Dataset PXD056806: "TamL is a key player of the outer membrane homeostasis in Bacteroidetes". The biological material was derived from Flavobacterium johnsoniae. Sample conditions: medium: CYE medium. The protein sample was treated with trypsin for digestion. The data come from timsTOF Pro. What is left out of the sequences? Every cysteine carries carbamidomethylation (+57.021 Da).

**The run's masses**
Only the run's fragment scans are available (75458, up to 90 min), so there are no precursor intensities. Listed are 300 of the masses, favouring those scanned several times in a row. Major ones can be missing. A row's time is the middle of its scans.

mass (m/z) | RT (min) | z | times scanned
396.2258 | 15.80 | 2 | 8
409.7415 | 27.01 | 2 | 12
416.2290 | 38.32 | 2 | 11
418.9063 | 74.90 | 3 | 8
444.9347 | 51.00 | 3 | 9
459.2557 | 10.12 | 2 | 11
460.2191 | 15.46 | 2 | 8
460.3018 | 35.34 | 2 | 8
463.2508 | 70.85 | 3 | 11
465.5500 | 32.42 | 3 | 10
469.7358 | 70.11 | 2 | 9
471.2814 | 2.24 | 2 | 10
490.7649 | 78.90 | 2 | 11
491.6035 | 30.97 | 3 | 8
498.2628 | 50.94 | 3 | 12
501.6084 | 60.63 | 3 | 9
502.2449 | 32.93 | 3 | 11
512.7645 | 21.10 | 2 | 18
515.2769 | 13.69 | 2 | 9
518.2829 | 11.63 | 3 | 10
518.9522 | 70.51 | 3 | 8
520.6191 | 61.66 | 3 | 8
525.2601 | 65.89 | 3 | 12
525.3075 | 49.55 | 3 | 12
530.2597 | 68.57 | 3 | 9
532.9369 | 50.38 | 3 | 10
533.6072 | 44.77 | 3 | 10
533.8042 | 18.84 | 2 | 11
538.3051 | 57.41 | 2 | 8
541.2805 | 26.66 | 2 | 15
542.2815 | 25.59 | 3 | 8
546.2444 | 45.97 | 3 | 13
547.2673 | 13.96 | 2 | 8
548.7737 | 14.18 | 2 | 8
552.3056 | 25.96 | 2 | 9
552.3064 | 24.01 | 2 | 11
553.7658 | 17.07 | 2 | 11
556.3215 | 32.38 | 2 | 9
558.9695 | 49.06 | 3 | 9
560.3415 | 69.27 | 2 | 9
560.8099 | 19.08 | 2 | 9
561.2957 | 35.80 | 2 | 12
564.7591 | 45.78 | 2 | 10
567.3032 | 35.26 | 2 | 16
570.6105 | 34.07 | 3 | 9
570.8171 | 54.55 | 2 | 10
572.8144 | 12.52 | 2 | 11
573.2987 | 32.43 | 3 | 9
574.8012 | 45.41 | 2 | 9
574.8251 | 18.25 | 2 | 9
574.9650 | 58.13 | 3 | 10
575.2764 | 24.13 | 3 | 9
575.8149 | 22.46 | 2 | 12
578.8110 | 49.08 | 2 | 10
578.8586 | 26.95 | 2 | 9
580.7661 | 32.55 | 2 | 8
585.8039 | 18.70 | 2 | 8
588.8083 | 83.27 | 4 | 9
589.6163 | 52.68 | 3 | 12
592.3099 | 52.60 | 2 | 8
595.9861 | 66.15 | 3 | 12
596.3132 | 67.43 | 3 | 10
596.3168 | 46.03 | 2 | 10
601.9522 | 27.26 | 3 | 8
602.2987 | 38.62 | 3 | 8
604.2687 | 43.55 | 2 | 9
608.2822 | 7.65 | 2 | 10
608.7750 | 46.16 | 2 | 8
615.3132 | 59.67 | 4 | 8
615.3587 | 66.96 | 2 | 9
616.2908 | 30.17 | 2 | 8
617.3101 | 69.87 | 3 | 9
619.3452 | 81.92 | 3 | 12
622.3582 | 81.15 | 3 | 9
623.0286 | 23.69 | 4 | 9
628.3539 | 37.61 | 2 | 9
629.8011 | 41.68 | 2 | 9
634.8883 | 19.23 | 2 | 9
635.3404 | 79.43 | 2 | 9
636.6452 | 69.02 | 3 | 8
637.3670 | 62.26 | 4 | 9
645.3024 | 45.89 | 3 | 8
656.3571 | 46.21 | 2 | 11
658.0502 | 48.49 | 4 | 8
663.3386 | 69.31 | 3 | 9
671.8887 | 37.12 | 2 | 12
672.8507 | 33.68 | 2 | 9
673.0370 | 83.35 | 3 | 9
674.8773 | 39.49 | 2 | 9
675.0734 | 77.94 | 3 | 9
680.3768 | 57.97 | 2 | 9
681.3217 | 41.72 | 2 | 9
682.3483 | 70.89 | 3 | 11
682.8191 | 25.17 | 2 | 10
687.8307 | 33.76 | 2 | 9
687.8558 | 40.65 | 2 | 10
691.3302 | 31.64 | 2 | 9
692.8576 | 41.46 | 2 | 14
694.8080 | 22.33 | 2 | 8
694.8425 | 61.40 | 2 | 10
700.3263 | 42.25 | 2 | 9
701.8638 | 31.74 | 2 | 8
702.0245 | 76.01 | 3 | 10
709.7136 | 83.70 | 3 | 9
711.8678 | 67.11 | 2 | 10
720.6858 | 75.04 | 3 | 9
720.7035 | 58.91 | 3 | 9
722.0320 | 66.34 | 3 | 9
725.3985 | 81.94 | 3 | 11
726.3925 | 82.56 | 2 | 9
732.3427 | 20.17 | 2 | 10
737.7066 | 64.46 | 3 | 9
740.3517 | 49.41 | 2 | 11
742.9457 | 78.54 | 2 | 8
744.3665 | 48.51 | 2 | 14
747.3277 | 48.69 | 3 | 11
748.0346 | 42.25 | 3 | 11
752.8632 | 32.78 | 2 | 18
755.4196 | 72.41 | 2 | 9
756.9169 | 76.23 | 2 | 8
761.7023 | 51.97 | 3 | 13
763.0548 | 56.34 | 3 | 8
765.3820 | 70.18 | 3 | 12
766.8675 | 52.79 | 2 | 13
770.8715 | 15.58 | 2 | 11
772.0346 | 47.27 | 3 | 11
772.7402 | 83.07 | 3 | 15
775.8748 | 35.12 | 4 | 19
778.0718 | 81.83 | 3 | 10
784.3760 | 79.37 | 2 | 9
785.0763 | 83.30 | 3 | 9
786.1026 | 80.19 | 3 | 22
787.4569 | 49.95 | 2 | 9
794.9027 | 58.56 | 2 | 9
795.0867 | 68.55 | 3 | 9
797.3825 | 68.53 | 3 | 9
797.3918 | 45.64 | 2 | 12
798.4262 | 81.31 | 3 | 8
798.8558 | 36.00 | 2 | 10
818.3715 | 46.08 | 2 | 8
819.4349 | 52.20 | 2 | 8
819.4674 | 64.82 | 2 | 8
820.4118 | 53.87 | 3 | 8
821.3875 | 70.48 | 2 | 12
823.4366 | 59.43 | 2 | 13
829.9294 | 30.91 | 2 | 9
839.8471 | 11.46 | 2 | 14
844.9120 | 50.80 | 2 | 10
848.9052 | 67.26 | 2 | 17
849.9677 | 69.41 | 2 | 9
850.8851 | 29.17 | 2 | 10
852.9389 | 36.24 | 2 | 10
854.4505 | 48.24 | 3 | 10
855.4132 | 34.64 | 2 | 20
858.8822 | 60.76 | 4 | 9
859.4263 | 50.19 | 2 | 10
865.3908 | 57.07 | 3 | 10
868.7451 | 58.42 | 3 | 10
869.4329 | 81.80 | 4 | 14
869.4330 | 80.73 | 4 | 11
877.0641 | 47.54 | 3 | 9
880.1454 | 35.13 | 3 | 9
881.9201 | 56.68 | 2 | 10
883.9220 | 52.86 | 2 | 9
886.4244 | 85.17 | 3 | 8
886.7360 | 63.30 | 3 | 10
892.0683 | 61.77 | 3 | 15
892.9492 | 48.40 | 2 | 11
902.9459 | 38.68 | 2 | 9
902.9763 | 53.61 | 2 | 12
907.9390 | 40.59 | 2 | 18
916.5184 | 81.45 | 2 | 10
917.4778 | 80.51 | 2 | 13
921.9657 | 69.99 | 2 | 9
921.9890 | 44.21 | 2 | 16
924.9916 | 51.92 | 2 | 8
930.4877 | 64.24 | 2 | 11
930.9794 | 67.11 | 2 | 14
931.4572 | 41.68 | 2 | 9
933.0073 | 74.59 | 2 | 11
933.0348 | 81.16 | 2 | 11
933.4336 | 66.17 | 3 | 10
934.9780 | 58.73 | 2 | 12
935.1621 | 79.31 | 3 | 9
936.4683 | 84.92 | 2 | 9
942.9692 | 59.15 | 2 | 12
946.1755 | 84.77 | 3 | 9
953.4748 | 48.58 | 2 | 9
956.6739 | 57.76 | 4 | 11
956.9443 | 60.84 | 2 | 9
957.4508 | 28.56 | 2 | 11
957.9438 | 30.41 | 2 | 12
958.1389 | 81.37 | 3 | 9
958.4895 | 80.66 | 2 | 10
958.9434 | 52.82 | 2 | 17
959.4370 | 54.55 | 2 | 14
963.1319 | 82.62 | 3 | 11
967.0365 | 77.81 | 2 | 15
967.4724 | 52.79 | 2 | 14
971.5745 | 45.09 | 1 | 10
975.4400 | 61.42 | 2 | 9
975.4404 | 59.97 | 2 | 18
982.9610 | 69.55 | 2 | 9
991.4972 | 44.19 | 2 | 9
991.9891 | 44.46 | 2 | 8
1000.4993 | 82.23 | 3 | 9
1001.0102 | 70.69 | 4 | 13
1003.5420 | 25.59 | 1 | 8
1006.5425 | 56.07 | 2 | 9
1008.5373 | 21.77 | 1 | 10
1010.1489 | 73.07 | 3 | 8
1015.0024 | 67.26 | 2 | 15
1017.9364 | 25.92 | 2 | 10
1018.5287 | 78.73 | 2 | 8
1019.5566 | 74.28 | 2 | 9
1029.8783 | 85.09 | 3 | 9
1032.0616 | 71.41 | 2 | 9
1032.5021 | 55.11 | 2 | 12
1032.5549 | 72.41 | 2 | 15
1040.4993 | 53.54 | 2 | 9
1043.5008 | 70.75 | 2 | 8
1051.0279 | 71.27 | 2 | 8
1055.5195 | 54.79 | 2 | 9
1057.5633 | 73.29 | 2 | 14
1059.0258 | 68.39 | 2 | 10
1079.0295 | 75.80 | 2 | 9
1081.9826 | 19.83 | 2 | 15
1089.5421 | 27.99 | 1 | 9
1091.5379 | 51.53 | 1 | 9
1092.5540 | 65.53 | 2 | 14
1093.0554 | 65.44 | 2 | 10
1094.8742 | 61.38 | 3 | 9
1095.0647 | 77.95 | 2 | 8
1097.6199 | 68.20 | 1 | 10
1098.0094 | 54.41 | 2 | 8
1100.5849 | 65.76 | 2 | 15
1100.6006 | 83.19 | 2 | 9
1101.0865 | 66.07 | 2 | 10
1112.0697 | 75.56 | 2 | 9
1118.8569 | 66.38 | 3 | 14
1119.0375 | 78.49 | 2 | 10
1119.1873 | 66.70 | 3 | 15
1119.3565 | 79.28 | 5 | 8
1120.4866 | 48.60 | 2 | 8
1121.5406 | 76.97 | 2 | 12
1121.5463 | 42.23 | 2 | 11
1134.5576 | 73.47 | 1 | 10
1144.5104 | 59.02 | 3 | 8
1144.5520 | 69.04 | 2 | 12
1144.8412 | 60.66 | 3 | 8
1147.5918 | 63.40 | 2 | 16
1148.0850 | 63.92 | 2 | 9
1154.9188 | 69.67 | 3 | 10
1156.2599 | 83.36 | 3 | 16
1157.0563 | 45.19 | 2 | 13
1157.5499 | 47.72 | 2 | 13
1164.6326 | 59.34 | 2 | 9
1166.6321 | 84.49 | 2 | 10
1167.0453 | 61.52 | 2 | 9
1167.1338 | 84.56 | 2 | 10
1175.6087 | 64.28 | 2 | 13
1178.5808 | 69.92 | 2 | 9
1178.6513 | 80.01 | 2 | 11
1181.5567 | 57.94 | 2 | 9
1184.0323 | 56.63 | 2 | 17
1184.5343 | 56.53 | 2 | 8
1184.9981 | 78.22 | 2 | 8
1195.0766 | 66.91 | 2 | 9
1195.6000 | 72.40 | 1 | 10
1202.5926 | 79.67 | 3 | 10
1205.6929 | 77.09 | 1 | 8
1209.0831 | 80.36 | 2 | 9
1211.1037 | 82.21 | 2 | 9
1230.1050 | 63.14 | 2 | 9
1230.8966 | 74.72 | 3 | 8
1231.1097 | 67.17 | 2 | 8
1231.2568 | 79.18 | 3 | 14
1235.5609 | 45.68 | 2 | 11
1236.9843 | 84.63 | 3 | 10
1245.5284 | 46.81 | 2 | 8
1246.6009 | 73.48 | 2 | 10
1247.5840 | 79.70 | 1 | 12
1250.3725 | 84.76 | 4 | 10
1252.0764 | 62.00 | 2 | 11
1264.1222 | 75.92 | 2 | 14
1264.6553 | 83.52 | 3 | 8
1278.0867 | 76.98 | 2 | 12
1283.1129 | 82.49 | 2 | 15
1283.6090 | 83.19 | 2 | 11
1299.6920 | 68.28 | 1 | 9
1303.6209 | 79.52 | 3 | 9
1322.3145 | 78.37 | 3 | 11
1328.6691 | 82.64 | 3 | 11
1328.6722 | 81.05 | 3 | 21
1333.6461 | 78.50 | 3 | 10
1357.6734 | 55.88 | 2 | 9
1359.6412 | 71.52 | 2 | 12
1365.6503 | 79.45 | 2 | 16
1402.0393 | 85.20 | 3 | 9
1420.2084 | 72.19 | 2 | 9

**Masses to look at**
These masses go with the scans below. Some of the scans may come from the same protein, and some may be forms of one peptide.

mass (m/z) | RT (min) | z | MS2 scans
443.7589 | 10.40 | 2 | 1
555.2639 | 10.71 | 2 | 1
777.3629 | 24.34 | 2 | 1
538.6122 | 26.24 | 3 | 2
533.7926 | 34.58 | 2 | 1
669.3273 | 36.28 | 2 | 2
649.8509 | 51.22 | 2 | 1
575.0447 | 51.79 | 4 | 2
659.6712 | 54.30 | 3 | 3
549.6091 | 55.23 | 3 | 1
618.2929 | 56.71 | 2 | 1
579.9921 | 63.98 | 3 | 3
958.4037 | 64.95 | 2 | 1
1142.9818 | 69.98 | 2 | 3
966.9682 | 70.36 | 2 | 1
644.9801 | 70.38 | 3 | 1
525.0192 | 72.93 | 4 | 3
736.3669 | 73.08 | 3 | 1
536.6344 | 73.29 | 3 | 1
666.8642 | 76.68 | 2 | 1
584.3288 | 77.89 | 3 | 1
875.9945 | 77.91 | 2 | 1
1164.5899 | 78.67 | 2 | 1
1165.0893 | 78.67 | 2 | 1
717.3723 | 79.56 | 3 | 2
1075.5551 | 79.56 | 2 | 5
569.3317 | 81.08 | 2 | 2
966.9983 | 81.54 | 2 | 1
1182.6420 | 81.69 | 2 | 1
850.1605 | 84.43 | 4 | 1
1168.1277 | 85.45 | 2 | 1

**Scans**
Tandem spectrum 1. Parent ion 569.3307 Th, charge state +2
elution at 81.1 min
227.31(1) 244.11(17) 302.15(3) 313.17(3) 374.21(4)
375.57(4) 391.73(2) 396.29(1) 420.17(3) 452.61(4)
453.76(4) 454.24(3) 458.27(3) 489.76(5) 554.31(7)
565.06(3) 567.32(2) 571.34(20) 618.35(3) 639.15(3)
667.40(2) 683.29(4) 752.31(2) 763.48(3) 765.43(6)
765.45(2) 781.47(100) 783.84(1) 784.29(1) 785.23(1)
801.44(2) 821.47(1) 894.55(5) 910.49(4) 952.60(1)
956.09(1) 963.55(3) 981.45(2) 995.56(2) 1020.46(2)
Rank 1: WGIPLPIWR, probability 95%
From: Isoleucine--tRNA ligase (ileS, A5FM29)
Peaks accounted for: y4 at 571.34; y6 +PL at 781.47; y7 +I at 894.55; b2 +WG at 244.11; b4 +IP at 454.24; b5 +L at 567.32; b8 +PIW at 963.55; y4-NH3 at 554.31; y5-NH3 at 667.40

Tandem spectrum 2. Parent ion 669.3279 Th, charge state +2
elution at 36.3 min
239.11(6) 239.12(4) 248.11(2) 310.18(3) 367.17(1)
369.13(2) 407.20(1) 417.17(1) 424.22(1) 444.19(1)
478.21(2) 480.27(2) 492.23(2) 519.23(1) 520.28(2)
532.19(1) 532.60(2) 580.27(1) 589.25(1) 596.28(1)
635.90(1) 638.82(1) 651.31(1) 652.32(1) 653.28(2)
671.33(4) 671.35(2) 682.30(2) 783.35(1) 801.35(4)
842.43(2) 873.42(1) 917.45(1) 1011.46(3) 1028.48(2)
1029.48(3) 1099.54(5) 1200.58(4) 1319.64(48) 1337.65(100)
Rank 1: HTAGEGFTLNYK, probability 99%
From: Putative metalloprotease (SAMN05444388_103210, A0A1M5KTU8)
Peaks accounted for: y2 +YK at 310.18; y3 +N at 424.22; y7 at 842.43; y10 +AGE at 1099.54; y11 +T at 1200.58; b2 +HT at 239.11; b4 +AG at 367.17; b8 at 801.35; b10 +LN at 1028.48; b11^2+ +Y at 596.28; y3-NH3 at 407.20; y4-NH3 at 520.28; b5-H2O at 478.21; b7-H2O at 682.30; b8-H2O at 783.35; b10-NH3 at 1011.46; precursor at 1337.65

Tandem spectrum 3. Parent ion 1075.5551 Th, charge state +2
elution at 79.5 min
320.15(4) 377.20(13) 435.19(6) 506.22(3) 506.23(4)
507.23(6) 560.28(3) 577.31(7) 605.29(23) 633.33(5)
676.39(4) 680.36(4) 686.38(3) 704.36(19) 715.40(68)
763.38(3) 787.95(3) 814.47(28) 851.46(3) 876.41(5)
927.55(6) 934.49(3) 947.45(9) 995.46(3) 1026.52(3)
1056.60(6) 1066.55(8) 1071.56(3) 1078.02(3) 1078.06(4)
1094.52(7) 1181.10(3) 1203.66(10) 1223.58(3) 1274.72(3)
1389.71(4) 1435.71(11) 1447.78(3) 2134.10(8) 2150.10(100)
Rank 1: VADYGVVGDAFEIVPQLTEK, probability 99%
From: Electron transfer flavoprotein, alpha subunit (Fjoh_1473, A5FJW0)
Peaks accounted for: y3 +TEK at 377.20; y6 +PQL at 715.40; y7 +V at 814.47; y8 +I at 927.55; y9 +E at 1056.60; y10 +F at 1203.66; y11 +A at 1274.72; y12 +D at 1389.71; y16^2+ at 851.46; b5 at 506.22; b6 +V at 605.29; b7 +V at 704.36; b9 +GD at 876.41; b10 +A at 947.45; b11 +F at 1094.52; b12 +E at 1223.58; b14 +IV at 1435.71; precursor-H2O^2+ at 1066.55; precursor at 2150.10; internal-DYGV at 435.19

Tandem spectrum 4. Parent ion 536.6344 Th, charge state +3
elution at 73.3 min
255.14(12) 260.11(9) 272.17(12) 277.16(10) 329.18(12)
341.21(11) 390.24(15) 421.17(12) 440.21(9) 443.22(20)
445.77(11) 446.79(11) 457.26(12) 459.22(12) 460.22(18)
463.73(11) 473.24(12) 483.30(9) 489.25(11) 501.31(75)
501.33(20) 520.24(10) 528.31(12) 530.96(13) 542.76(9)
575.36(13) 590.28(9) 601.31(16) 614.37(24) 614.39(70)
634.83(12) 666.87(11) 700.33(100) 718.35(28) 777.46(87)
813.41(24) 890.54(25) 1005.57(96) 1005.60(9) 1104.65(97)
Rank 1: QFDIVDLYITKPR, probability 99%
From: Hypothetical lipoprotein (Fjoh_1342, A5FK97)
Peaks accounted for: y2 +PR at 272.17; y4 +TK at 501.31; y5 +I at 614.39; y6 +Y at 777.46; y7 +L at 890.54; y7^2+ at 445.77; y8 +D at 1005.57; y9 +V at 1104.65; y11^2+ +DI at 666.87; b6 at 718.35; y4-H2O at 483.30; b6-H2O at 700.33; b7-H2O at 813.41; precursor-NH3^3+ at 530.96; internal-LY at 277.16

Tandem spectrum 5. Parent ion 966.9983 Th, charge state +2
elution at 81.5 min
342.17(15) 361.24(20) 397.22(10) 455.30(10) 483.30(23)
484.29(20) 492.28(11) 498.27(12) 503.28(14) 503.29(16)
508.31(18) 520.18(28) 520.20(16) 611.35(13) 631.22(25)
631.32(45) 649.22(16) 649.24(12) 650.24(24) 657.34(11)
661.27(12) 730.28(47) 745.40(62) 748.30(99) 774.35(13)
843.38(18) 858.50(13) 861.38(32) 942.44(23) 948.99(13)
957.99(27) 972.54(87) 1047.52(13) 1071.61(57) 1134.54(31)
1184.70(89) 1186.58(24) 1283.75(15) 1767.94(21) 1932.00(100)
Rank 1: unidentified

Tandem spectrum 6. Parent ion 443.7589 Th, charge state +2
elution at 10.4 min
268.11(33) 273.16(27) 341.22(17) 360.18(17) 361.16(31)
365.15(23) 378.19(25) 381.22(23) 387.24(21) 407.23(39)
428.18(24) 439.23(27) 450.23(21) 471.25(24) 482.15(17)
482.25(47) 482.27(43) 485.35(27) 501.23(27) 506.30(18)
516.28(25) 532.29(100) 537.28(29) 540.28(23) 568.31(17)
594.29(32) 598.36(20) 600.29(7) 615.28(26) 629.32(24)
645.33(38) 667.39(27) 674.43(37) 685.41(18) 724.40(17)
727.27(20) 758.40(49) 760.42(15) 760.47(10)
Rank 1: KIYTYAK, probability 90%
From: YokE-like PH domain-containing protein (BKM63_07825, A0A1J7CMK0)
Peaks accounted for: y3 +YAK at 381.22; y4 +T at 482.27; y5 +Y at 645.33; y6 +I at 758.40; b4 at 506.30; b3-H2O at 387.24

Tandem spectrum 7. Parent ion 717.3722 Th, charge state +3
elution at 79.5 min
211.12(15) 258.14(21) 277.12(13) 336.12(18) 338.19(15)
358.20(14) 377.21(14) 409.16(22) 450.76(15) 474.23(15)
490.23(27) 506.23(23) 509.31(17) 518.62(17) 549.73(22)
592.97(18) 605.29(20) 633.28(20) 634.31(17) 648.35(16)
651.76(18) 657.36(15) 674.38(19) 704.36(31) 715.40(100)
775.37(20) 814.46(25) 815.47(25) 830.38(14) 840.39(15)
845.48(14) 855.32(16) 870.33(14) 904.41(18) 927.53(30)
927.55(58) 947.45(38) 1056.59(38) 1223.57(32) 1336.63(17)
Same neutral mass as scan 3, in a different charge state and at about the same time. Shared peaks include scan 3's b7, b10, b12, y3, y6, y7, y8 and y9.
Rank 1: VADYGVVGDAFEIVPQLTEK, probability 90%
From: Electron transfer flavoprotein, alpha subunit (Fjoh_1473, A5FJW0)
Peaks accounted for: y3 +TEK at 377.21; y6 +PQL at 715.40; y6^2+ at 358.20; y7 +V at 814.46; y8 +I at 927.55; y9 +E at 1056.59; b5 at 506.23; b6 +V at 605.29; b7 +V at 704.36; b10 +GDA at 947.45; b12 +FE at 1223.57; b13 +I at 1336.63; a3 at 258.14; internal-FE at 277.12; internal-DYG at 336.12; y7 13C at 815.47

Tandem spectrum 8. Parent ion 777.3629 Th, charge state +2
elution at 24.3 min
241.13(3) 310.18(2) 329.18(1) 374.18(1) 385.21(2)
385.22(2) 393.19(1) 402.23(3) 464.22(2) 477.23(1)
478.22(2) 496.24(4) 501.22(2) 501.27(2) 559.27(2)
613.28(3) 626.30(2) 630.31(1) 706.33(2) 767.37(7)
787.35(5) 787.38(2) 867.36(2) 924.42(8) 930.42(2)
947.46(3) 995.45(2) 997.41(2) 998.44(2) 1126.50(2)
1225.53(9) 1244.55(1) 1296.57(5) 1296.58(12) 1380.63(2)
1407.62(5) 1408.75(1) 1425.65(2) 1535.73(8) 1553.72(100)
Rank 1: GSIATEAHYQDAYK, probability 99%
From: Beta-glucosidase (SAMN05444388_10933, A0A1M5RWC7)
Peaks accounted for: y2 +YK at 310.18; y4 +DA at 496.24; y6 +YQ at 787.35; y7 +H at 924.42; y8 +A at 995.45; y10 +TE at 1225.53; y10^2+ at 613.28; y11 +A at 1296.58; b4 at 329.18; b6 +TE at 559.27; b7 +A at 630.31; b8 +H at 767.37; b9 +Y at 930.42; b12 +QDA at 1244.55; b13 +Y at 1407.62; y4-H2O at 478.22; precursor at 1553.72

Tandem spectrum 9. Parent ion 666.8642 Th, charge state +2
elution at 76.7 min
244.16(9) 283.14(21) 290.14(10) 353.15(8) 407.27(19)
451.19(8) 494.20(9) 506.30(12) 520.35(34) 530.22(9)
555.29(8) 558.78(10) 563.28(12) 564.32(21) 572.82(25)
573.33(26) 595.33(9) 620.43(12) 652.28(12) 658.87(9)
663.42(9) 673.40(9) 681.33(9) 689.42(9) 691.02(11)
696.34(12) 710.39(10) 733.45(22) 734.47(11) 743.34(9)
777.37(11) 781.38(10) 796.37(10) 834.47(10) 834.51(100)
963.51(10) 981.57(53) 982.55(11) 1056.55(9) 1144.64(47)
Rank 1: TSYFTNVLFLK, probability 99%
From: Conserved hypothetical membrane protein (Fjoh_2450, A5FH48)
Peaks accounted for: y3 +FLK at 407.27; y4 +L at 520.35; y6 +NV at 733.45; y7 +T at 834.51; y8 +F at 981.57; y9 +Y at 1144.64; y9^2+ at 572.82; y9-NH3^2+ at 564.32; y9^2+ 13C at 573.33

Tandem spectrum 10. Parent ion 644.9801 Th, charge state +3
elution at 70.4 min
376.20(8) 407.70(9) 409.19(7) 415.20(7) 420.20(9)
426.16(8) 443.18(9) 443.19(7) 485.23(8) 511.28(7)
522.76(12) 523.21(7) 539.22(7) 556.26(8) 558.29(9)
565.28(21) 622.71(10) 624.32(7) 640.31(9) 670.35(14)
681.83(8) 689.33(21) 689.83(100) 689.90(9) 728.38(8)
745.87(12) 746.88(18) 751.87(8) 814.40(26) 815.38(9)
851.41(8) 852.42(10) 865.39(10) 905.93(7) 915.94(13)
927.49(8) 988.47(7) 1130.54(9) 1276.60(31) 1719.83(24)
Rank 1: DVNNITFSDLSGHLNMR, probability 99%
From: Hypothetical lipoprotein (Fjoh_1342, A5FK97)
Peaks accounted for: y3 +NMR at 420.20; y5 +HL at 670.35; y7 +SG at 814.40; y7^2+ at 407.70; y8 +L at 927.49; y10^2+ +SD at 565.28; y11 +F at 1276.60; y12^2+ +T at 689.33; y13^2+ +I at 745.87; b4 at 443.19; b5 +I at 556.26; y15-NH3^2+ at 851.41; b4-NH3 at 426.16

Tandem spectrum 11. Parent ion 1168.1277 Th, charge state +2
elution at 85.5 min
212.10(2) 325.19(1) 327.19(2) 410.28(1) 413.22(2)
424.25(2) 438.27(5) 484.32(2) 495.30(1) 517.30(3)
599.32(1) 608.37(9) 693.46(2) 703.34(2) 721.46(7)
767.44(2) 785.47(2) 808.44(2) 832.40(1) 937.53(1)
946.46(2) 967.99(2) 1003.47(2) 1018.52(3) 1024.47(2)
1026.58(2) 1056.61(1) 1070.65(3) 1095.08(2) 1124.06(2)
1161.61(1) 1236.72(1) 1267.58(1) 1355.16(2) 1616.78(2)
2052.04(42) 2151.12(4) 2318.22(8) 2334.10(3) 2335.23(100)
Rank 1: IAVPNILSFLTYGNWEQEIK, probability 90%
From: Cytochrome bd-I ubiquinol oxidase subunit 1 apoprotein (SAMN05444388_102450, A0A1M5JAS4)
Peaks accounted for: y4 at 517.30; y7 +NWE at 946.46; y8 +G at 1003.47; y10 +TY at 1267.58; y17 at 2052.04; y18 +V at 2151.12; b6 at 608.37; b7 +L at 721.46; b9-H2O at 937.53; a7 at 693.46; precursor at 2335.23; internal-VPNI at 424.25

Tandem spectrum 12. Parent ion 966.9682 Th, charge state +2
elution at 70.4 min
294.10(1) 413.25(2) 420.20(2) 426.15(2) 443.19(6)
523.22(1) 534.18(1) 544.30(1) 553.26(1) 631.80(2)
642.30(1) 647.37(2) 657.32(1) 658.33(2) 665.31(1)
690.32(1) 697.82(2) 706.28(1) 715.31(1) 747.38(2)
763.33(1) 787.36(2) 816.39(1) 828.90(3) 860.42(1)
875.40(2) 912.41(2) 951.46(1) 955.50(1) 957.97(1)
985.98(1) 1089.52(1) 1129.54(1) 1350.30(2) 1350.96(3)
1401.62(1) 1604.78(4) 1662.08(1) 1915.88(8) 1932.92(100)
Rank 1: DVNNITFSDLSGHLNMR, probability 90%
From: Hypothetical lipoprotein (Fjoh_1342, A5FK97)
Peaks accounted for: y3 +NMR at 420.20; y10 at 1129.54; y14 at 1604.78; b4 at 443.19; b6 +IT at 657.32; b7-NH3 at 787.36; precursor-H2O^2+ at 957.97; precursor at 1932.92

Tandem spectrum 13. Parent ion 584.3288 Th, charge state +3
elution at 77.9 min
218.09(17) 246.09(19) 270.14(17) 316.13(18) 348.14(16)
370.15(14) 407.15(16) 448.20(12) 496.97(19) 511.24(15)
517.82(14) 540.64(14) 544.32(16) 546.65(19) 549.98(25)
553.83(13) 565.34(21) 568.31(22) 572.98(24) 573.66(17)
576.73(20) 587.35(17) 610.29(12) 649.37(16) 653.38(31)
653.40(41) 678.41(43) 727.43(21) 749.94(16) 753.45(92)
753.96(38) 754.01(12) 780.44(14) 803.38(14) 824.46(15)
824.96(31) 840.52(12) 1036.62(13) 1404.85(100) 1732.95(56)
Rank 1: NMTVSLADKIIFSAIK, probability 90%
From: Glycerol-3-phosphate dehydrogenase (Fjoh_0762, A5FLX1)
Peaks accounted for: y5 at 565.34; y6 +I at 678.41; y9^2+ +DKI at 517.82; y12^2+ +SLA at 653.40; y13 +V at 1404.85; y14^2+ +T at 753.45; y10-H2O^2+ at 544.32; a2 at 218.09

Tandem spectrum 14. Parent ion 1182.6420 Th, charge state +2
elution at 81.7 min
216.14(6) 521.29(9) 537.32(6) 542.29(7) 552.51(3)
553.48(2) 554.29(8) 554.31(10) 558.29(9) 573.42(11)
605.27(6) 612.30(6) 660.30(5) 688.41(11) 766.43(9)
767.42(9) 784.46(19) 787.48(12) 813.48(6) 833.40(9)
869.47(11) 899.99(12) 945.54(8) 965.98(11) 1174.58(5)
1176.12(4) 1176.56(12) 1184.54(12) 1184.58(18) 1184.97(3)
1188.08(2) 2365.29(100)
Rank 1: TGINALTIGSNQPYFVDVLLTK, probability 60%
From: Conserved hypothetical membrane protein (Fjoh_2450, A5FH48), if the peptide is right
Peaks accounted for: y6 at 688.41; y7 +V at 787.48; b8 at 784.46; b8-H2O at 766.43; b8-NH3 at 767.42

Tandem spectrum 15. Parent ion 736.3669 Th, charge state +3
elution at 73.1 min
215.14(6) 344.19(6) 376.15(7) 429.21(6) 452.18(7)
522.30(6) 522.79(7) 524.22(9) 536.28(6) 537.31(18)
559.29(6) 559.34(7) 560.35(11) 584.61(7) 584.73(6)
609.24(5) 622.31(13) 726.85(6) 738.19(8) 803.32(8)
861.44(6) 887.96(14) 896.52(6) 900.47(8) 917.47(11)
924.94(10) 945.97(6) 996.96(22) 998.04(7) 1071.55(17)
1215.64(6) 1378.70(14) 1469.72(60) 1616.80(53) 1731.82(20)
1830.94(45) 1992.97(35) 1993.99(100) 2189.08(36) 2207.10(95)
Rank 1: LTFNDFPETAGNYSIFDKK, probability 90%
From: Conserved hypothetical membrane protein (Fjoh_2450, A5FH48)
Peaks accounted for: y4 at 537.31; y7 +YSI at 900.47; y9 +GN at 1071.55; y9^2+ at 536.28; y11^2+ +TA at 622.31; y13 +PE at 1469.72; y14 +F at 1616.80; y15 +D at 1731.82; y17 +FN at 1992.97; y17^2+ at 996.96; b2 +LT at 215.14; y13-NH3^2+ at 726.85; b3-H2O at 344.19; internal-FNDF at 524.22

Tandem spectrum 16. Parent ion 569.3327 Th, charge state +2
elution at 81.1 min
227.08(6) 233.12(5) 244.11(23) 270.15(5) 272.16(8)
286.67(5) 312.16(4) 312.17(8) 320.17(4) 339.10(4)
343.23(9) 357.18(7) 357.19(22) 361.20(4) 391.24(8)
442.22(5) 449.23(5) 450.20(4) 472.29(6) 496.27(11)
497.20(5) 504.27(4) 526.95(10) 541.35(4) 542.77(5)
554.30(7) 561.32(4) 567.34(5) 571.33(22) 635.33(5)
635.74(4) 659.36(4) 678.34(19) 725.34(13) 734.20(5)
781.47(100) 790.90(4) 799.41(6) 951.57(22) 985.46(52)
The same precursor as scan 1 and at about the same time. Recurring here: scan 1's b2, y4 and y6.
Rank 1: WGIPLPIWR, probability 98%
From: Isoleucine--tRNA ligase (ileS, A5FM29)
Peaks accounted for: y2 +WR at 361.20; y4 +PI at 571.33; y6 +PL at 781.47; y6^2+ at 391.24; y8 +GI at 951.57; b2 +WG at 244.11; b3 +I at 357.19; b5 +PL at 567.34; y4-NH3 at 554.30

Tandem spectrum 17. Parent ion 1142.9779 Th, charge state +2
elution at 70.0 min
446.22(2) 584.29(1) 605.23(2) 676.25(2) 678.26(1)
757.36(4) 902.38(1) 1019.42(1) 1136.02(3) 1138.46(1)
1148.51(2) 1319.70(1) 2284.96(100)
Rank 1: MSEGAEASFIDQMMSSHPDSK, probability 90%
From: Putative metalloprotease (SAMN05444388_103210, A0A1M5KTU8)
Peaks accounted for: y4 at 446.22; y7 +SSH at 757.36; y9 +MM at 1019.42; b6 at 605.23; b7 +A at 676.25; b11 at 1138.46

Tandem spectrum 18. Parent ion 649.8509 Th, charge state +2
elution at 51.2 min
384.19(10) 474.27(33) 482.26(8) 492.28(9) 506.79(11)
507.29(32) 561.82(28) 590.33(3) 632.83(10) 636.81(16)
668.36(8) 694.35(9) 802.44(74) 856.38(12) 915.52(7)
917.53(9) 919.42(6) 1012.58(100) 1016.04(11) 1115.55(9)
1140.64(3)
Rank 1: ASQPITNLALDR, probability 90%
From: Predicted DNA-binding transcriptional regulator YafY, contains an HTH and WYL domains (SAMN05444388_102307, A0A1M5IZ12)
Peaks accounted for: y4 at 474.27; y7 +TNL at 802.44; y8 +I at 915.52; y9 +P at 1012.58; y9^2+ at 506.79; y10 +Q at 1140.64; b4 at 384.19; y10-H2O^2+ at 561.82; b7-H2O at 694.35

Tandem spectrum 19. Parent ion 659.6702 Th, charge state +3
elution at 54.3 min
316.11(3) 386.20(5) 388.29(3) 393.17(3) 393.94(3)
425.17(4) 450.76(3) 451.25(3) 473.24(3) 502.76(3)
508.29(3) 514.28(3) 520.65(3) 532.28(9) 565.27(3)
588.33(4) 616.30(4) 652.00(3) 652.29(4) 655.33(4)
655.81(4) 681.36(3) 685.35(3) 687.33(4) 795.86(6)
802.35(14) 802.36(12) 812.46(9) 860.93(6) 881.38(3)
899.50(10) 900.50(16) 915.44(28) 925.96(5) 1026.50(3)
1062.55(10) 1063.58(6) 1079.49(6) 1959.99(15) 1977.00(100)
Rank 1: KQETEADLYSYNFLKK, probability 99%
From: Putative metalloprotease (SAMN05444388_103210, A0A1M5KTU8)
Peaks accounted for: y3 +LKK at 388.29; y6 +YNF at 812.46; y7 +S at 899.50; y8 +Y at 1062.55; y9^2+ +L at 588.33; y11^2+ +AD at 681.36; y14^2+ +ETE at 860.93; b3 +KQE at 386.20; b5 +TE at 616.30; b6 +A at 687.33; b7 +D at 802.36; b8 +L at 915.44; b7-NH3^2+ at 393.17; b11-H2O^2+ at 655.81; precursor at 1977.00; internal-EAD at 316.11

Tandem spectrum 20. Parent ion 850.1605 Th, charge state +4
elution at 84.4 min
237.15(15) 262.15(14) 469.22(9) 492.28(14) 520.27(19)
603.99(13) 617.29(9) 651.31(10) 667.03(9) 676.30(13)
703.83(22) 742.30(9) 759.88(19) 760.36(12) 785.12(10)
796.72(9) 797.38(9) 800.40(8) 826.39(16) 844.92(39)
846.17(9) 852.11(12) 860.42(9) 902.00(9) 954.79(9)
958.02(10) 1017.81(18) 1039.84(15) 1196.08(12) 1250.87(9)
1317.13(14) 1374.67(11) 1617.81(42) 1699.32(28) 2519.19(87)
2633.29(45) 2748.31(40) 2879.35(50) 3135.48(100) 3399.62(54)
Rank 1: VYSGLMDIMDDNELLAVIGHEIGHVANNDSR, probability 90%
From: Putative metalloprotease (SAMN05444388_103210, A0A1M5KTU8)
Peaks accounted for: y2 +SR at 262.15; y6 at 676.30; y13^3+ at 469.22; y14^2+ +I at 759.88; y15 +V at 1617.81; y16^2+ +A at 844.92; y18^2+ +LL at 958.02; y22^3+ at 796.72; y23 +M at 2519.19; y29 at 3135.48; b5 at 520.27; b6 +M at 651.31; y15-H2O^2+ at 800.40; a5 at 492.28; precursor^2+ at 1699.32

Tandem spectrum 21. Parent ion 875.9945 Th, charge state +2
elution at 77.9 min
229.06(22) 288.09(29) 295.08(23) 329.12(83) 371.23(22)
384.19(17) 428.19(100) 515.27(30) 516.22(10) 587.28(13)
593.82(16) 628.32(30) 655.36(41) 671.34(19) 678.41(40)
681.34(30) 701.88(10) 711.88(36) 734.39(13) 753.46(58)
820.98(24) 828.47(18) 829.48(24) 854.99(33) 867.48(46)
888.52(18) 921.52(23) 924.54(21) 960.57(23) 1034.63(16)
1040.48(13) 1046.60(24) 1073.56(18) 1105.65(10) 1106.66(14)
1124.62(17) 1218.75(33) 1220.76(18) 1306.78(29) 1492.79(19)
Rank 1: NMTVSLADKIIFSAIK, probability 90%
From: Glycerol-3-phosphate dehydrogenase (Fjoh_0762, A5FLX1)
Peaks accounted for: y6 at 678.41; y9 +DKI at 1034.63; y10 +A at 1105.65; y11 +L at 1218.75; y14^2+ +TVS at 753.46; b10 at 1073.56; b11^2+ +I at 593.82; b2-NH3 at 229.06; b3-H2O at 329.12; b4-H2O at 428.19; b5-NH3 at 516.22; b6-H2O at 628.32; b13-H2O^2+ at 701.88; precursor-NH3^2+ at 867.48; internal-VSLA at 371.23; y10 13C at 1106.66

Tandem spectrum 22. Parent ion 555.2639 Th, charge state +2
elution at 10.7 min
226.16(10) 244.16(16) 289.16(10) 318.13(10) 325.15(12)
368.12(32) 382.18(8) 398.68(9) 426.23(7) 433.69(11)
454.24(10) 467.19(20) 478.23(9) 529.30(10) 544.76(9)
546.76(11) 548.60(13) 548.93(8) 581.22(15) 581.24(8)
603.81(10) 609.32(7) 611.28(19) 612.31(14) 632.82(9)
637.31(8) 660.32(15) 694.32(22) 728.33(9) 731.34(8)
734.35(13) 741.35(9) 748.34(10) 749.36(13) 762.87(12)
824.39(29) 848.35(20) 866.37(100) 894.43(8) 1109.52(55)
Rank 1: GDLNVHDDPK, probability 90%
From: Hypothetical lipoprotein (Fjoh_1342, A5FK97)
Peaks accounted for: y2 +PK at 244.16; y5 +HDD at 611.28; y7 +NV at 824.39; b8 at 866.37; b8^2+ at 433.69; y2-H2O at 226.16; b4-H2O at 382.18; b8-H2O at 848.35; precursor-NH3^2+ at 546.76; precursor at 1109.52; internal-HDD at 368.12; internal-VHDD at 467.19

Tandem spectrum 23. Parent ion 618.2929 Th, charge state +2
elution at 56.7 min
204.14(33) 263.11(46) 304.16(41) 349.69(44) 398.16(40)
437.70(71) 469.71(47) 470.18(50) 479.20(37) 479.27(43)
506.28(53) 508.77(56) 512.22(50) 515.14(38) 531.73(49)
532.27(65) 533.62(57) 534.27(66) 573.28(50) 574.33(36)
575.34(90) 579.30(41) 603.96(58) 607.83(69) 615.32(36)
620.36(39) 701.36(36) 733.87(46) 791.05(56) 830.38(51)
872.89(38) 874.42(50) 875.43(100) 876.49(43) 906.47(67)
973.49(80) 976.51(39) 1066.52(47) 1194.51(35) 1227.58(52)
Rank 1: DFVDVQIDER, probability 90%
From: Beta-glucosidase (SAMN05444388_10933, A0A1M5RWC7)
Peaks accounted for: y2 +ER at 304.16; y4 +ID at 532.27; y7 +DVQ at 874.42; y8 +V at 973.49; b2 +DF at 263.11

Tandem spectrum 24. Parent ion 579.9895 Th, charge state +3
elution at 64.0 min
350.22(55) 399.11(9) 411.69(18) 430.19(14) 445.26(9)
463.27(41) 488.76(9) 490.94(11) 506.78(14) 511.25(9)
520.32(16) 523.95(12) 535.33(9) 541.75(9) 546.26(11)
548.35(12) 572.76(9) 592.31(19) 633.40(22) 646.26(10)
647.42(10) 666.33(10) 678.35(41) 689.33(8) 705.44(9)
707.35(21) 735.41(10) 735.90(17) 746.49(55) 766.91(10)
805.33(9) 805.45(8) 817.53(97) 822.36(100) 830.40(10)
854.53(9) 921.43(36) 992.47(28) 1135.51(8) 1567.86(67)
Rank 1: GIVLHLLAVDDEGKMK, probability 99%
From: Hypothetical lipoprotein (Fjoh_1342, A5FK97)
Peaks accounted for: y4 at 463.27; y5 +E at 592.31; y6 +D at 707.35; y7 +D at 822.36; y7^2+ at 411.69; y8 +V at 921.43; y9 +A at 992.47; y12^2+ +HLL at 678.35; y14 +VL at 1567.86; b5 at 520.32; b6 +L at 633.40; b7 +L at 746.49; b8 +A at 817.53; y4-H2O at 445.26; y6-H2O at 689.33; y7-NH3 at 805.33; internal-VLH at 350.22; internal-DEGK at 430.19

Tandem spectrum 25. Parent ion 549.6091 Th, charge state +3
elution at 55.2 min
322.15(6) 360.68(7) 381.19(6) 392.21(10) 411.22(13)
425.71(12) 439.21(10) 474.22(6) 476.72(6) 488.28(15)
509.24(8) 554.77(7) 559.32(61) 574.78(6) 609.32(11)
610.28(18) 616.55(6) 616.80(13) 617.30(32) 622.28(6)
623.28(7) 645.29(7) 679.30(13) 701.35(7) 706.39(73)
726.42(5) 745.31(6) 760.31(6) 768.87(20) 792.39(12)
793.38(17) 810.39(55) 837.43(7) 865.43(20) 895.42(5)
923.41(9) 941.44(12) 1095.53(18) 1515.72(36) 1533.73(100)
Rank 1: IGMLHGNSMFANAGVK, probability 99%
From: Beta-glucosidase (SAMN05444388_10933, A0A1M5RWC7)
Peaks accounted for: y5 at 488.28; y6 +A at 559.32; y7 +F at 706.39; y8 +M at 837.43; y11 +GNS at 1095.53; y12^2+ +H at 616.80; y15 +GML at 1533.73; b6 at 609.32; b8 +NS at 810.39; b9 +M at 941.44; y15-H2O at 1515.72; b8-H2O at 792.39; b9-H2O at 923.41

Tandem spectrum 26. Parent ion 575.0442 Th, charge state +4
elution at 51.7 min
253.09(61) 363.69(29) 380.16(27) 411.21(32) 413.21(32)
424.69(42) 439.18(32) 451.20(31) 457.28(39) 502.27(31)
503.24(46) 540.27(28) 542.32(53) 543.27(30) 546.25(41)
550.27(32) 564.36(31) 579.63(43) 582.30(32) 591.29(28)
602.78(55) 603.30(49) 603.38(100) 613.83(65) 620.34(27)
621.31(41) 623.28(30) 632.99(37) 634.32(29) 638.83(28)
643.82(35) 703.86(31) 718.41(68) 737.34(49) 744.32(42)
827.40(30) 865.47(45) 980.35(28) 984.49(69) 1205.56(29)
Rank 1: YKHNPNYLSSVEFDTNKLK, probability 90%
From: Glycerol-3-phosphate dehydrogenase (Fjoh_0762, A5FLX1)
Peaks accounted for: y5 at 603.38; y6 +D at 718.41; y7 +F at 865.47; y11^2+ at 634.32; b4 at 543.27; b10^2+ at 602.78; y10-NH3^2+ at 582.30; b3-H2O at 411.21; b5-NH3 at 623.28; b6-NH3 at 737.34; b9-H2O^2+ at 550.27; b11-NH3^2+ at 643.82; internal-TNKL at 457.28

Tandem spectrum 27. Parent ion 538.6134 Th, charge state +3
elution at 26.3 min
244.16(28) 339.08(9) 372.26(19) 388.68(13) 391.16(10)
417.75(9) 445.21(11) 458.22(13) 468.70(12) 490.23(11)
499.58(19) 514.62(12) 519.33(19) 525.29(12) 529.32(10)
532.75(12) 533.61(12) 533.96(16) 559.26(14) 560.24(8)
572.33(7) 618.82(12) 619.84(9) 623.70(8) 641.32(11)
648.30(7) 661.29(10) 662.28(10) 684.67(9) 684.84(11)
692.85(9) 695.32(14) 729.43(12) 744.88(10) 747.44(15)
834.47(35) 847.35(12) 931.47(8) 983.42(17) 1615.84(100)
Rank 1: TKDGYTNSDIFKPK, probability 99%
From: Hypothetical lipoprotein (Fjoh_1342, A5FK97)
Peaks accounted for: y2 +PK at 244.16; y3 +K at 372.26; y4 +F at 519.33; y6 +DI at 747.44; y7 +S at 834.47; y7^2+ at 417.75; y9^2+ +TN at 525.29; y12^2+ +DGY at 692.85; y6-H2O at 729.43; y8-NH3 at 931.47; b6-H2O at 648.30

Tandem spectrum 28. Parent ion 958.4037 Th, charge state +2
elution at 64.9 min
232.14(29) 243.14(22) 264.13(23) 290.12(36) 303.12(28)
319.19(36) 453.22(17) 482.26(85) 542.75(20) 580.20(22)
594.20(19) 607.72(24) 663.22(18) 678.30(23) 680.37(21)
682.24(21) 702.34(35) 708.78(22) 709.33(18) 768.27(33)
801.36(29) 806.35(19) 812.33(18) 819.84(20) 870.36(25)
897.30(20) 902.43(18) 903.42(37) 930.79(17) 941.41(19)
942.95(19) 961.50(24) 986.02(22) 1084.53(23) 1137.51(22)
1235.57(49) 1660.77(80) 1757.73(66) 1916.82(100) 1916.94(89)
Rank 1: SAMMEMSM[+15.9949]VAEGYYATK, probability 90%
From: Glycerol-3-phosphate dehydrogenase (Fjoh_0762, A5FLX1)
Peaks accounted for: y4 at 482.26; y6 +GY at 702.34; y8 +AE at 902.43; y11 +SM[+15.9949]V at 1235.57; y15 at 1757.73; b3 +SAM at 290.12; b7 at 768.27; y10-CH4SO at 1084.53; y15-H2O^2+ at 870.36; b6-H2O at 663.22; b8-H2O at 897.30

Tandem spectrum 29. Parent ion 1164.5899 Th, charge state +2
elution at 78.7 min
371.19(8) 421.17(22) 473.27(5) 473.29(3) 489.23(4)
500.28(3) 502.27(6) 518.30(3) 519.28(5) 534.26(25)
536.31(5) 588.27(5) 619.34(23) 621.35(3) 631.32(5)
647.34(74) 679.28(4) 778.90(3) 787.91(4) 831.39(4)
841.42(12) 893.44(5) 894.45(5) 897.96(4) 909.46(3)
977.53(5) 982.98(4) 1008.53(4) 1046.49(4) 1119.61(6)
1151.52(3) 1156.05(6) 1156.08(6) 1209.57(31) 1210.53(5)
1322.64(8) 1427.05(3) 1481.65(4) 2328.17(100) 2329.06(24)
Rank 1: YEQLLPYVLPYQNAENAFR, probability 90%
From: Isoleucine--tRNA ligase (ileS, A5FM29)
Peaks accounted for: y10 at 1209.57; y11 +L at 1322.64; y14^2+ +PYV at 841.42; y15^2+ +L at 897.96; b3 +YEQ at 421.17; b4 +L at 534.26; b5 +L at 647.34; b9 at 1119.61; a5 at 619.34; precursor-NH3^2+ at 1156.08; precursor at 2328.17; internal-EQL at 371.19; internal-LPYV at 473.27; internal-LPYQ at 502.27

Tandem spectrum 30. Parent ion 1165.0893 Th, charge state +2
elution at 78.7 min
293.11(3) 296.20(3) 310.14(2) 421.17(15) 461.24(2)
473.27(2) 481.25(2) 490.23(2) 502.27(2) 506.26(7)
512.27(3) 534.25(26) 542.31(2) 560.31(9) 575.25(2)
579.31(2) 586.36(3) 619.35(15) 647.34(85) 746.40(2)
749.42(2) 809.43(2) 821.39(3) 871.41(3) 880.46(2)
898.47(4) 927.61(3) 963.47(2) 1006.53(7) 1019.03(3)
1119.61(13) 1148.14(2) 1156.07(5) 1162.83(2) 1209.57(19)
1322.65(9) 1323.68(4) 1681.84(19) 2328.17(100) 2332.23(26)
Rank 1: YEQLLPYVLPYQNAENAFR as its M+1 isotope, probability 90%
From: Isoleucine--tRNA ligase (ileS, A5FM29)
Peaks accounted for: y7 at 821.39; y10 +PYQ at 1209.57; y11 +L at 1322.65; y14 +PYV at 1681.84; b2 +YE at 293.11; b3 +Q at 421.17; b4 +L at 534.25; b5 +L at 647.34; b8 +PYV at 1006.53; b9 +L at 1119.61; y4-NH3 at 490.23; a4 at 506.26; a5 at 619.35; precursor-NH3^2+ at 1156.07; precursor at 2328.17; internal-LPYQ at 502.27

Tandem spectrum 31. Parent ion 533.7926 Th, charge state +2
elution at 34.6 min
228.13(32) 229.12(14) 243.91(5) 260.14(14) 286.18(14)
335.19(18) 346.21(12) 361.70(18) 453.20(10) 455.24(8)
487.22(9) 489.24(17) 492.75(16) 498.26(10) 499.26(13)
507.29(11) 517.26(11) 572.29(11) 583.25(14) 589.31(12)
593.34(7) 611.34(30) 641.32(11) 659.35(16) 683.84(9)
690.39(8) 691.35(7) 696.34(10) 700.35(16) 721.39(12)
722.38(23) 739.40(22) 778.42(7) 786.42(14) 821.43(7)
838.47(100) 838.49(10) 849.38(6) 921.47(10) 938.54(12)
Rank 1: EVVQLYTSK, probability 99%
From: Beta-glucosidase (SAMN05444388_10933, A0A1M5RWC7)
Peaks accounted for: y3 +TSK at 335.19; y4 +Y at 498.26; y5 +L at 611.34; y6 +Q at 739.40; y7 +V at 838.47; b2 +EV at 229.12; y5-H2O at 593.34; y6-H2O at 721.39; y6-NH3 at 722.38; y7-NH3 at 821.43

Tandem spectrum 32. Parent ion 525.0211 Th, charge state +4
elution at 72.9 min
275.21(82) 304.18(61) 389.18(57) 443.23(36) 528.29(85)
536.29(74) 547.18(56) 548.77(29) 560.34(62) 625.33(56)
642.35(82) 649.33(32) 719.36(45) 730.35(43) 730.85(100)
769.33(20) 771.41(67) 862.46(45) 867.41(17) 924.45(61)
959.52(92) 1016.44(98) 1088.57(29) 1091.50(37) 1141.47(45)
Rank 1: YQPVTFAAMEGIFHTEKK, probability 90%
From: Cytochrome bd-I ubiquinol oxidase subunit 1 apoprotein (SAMN05444388_102450, A0A1M5JAS4)
Peaks accounted for: y2 +KK at 275.21; y5 +HTE at 642.35; y8 +GIF at 959.52; y9 +E at 1088.57; b3 +YQP at 389.18; y5-NH3 at 625.33; y6-H2O at 771.41; y9-NH3^2+ at 536.29

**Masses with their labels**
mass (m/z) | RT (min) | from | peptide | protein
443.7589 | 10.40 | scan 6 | KIYTYAK | YokE-like PH domain-containing protein (A0A1J7CMK0)
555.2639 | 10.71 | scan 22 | GDLNVHDDPK | Hypothetical lipoprotein (A5FK97)
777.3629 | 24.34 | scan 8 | GSIATEAHYQDAYK | Beta-glucosidase (A0A1M5RWC7)
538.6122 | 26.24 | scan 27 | TKDGYTNSDIFKPK | Hypothetical lipoprotein (A5FK97)
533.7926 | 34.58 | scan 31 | EVVQLYTSK | Beta-glucosidase (A0A1M5RWC7)
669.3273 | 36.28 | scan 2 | HTAGEGFTLNYK | Putative metalloprotease (A0A1M5KTU8)
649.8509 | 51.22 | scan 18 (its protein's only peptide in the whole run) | ASQPITNLALDR | Predicted DNA-binding transcriptional regulator YafY, contains an HTH and WYL domains (A0A1M5IZ12) (rests on one peptide)
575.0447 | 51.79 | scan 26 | YKHNPNYLSSVEFDTNKLK | Glycerol-3-phosphate dehydrogenase (A5FLX1)
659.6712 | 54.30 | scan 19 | KQETEADLYSYNFLKK | Putative metalloprotease (A0A1M5KTU8)
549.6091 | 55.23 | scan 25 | IGMLHGNSMFANAGVK | Beta-glucosidase (A0A1M5RWC7)
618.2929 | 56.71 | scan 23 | DFVDVQIDER | Beta-glucosidase (A0A1M5RWC7)
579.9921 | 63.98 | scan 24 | GIVLHLLAVDDEGKMK | Hypothetical lipoprotein (A5FK97)
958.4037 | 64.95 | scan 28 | SAMMEMSM[+15.9949]VAEGYYATK | Glycerol-3-phosphate dehydrogenase (A5FLX1)
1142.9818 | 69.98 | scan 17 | MSEGAEASFIDQMMSSHPDSK | Putative metalloprotease (A0A1M5KTU8)
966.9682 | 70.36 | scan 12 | DVNNITFSDLSGHLNMR | Hypothetical lipoprotein (A5FK97)
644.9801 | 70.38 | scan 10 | DVNNITFSDLSGHLNMR | Hypothetical lipoprotein (A5FK97)
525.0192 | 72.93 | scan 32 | YQPVTFAAMEGIFHTEKK | Cytochrome bd-I ubiquinol oxidase subunit 1 apoprotein (A0A1M5JAS4)
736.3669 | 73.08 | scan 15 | LTFNDFPETAGNYSIFDKK | Conserved hypothetical membrane protein (A5FH48)
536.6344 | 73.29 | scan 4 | QFDIVDLYITKPR | Hypothetical lipoprotein (A5FK97)
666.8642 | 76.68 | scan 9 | TSYFTNVLFLK | Conserved hypothetical membrane protein (A5FH48)
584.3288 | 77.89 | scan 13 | NMTVSLADKIIFSAIK | Glycerol-3-phosphate dehydrogenase (A5FLX1)
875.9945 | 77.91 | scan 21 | NMTVSLADKIIFSAIK | Glycerol-3-phosphate dehydrogenase (A5FLX1)
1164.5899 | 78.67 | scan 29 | YEQLLPYVLPYQNAENAFR | ileS
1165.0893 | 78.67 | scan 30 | YEQLLPYVLPYQNAENAFR as its M+1 isotope | ileS
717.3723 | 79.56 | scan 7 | VADYGVVGDAFEIVPQLTEK | Electron transfer flavoprotein, alpha subunit (A5FJW0)
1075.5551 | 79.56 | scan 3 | VADYGVVGDAFEIVPQLTEK | Electron transfer flavoprotein, alpha subunit (A5FJW0)
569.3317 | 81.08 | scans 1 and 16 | WGIPLPIWR | ileS
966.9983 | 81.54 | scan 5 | unlabelled | -
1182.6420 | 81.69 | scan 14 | TGINALTIGSNQPYFVDVLLTK (uncertain) | Conserved hypothetical membrane protein (A5FH48), if the peptide is right
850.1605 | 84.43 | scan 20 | VYSGLMDIMDDNELLAVIGHEIGHVANNDSR | Putative metalloprotease (A0A1M5KTU8)
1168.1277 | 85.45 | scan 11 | IAVPNILSFLTYGNWEQEIK | Cytochrome bd-I ubiquinol oxidase subunit 1 apoprotein (A0A1M5JAS4)

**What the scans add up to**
- Scans 1, 16, 29 and 30: 2 peptides of Isoleucine--tRNA ligase (ileS, A5FM29). These scans cover residues 325-343 and 519-527 of its 1133 residues.
- Scans 2, 17, 19 and 20: 4 peptides of Putative metalloprotease (SAMN05444388_103210, A0A1M5KTU8). These scans cover residues 83-94, 113-143, 189-204 and 222-242 of its 290 residues.
- Scans 4, 10, 12, 22, 24 and 27: 5 peptides of Hypothetical lipoprotein (Fjoh_1342, A5FK97). These scans cover residues 143-156, 324-333, 443-455, 721-737 and 797-812 of its 820 residues.
- Scans 8, 23, 25 and 31: 4 peptides of Beta-glucosidase (SAMN05444388_10933, A0A1M5RWC7). These scans cover residues 63-78, 210-219, 350-363 and 663-671 of its 745 residues.
- Scans 9 and 15: 2 peptides of Conserved hypothetical membrane protein (Fjoh_2450, A5FH48). These scans cover residues 31-41 and 549-567 of its 640 residues. Scan 14 may belong here too.
- Scans 11 and 32: 2 peptides of Cytochrome bd-I ubiquinol oxidase subunit 1 apoprotein (SAMN05444388_102450, A0A1M5JAS4). These scans cover residues 261-278 and 299-318 of its 461 residues.
- Scans 13, 21, 26 and 28: 3 peptides of Glycerol-3-phosphate dehydrogenase (Fjoh_0762, A5FLX1). These scans cover residues 46-64, 94-109 and 274-290 of its 331 residues.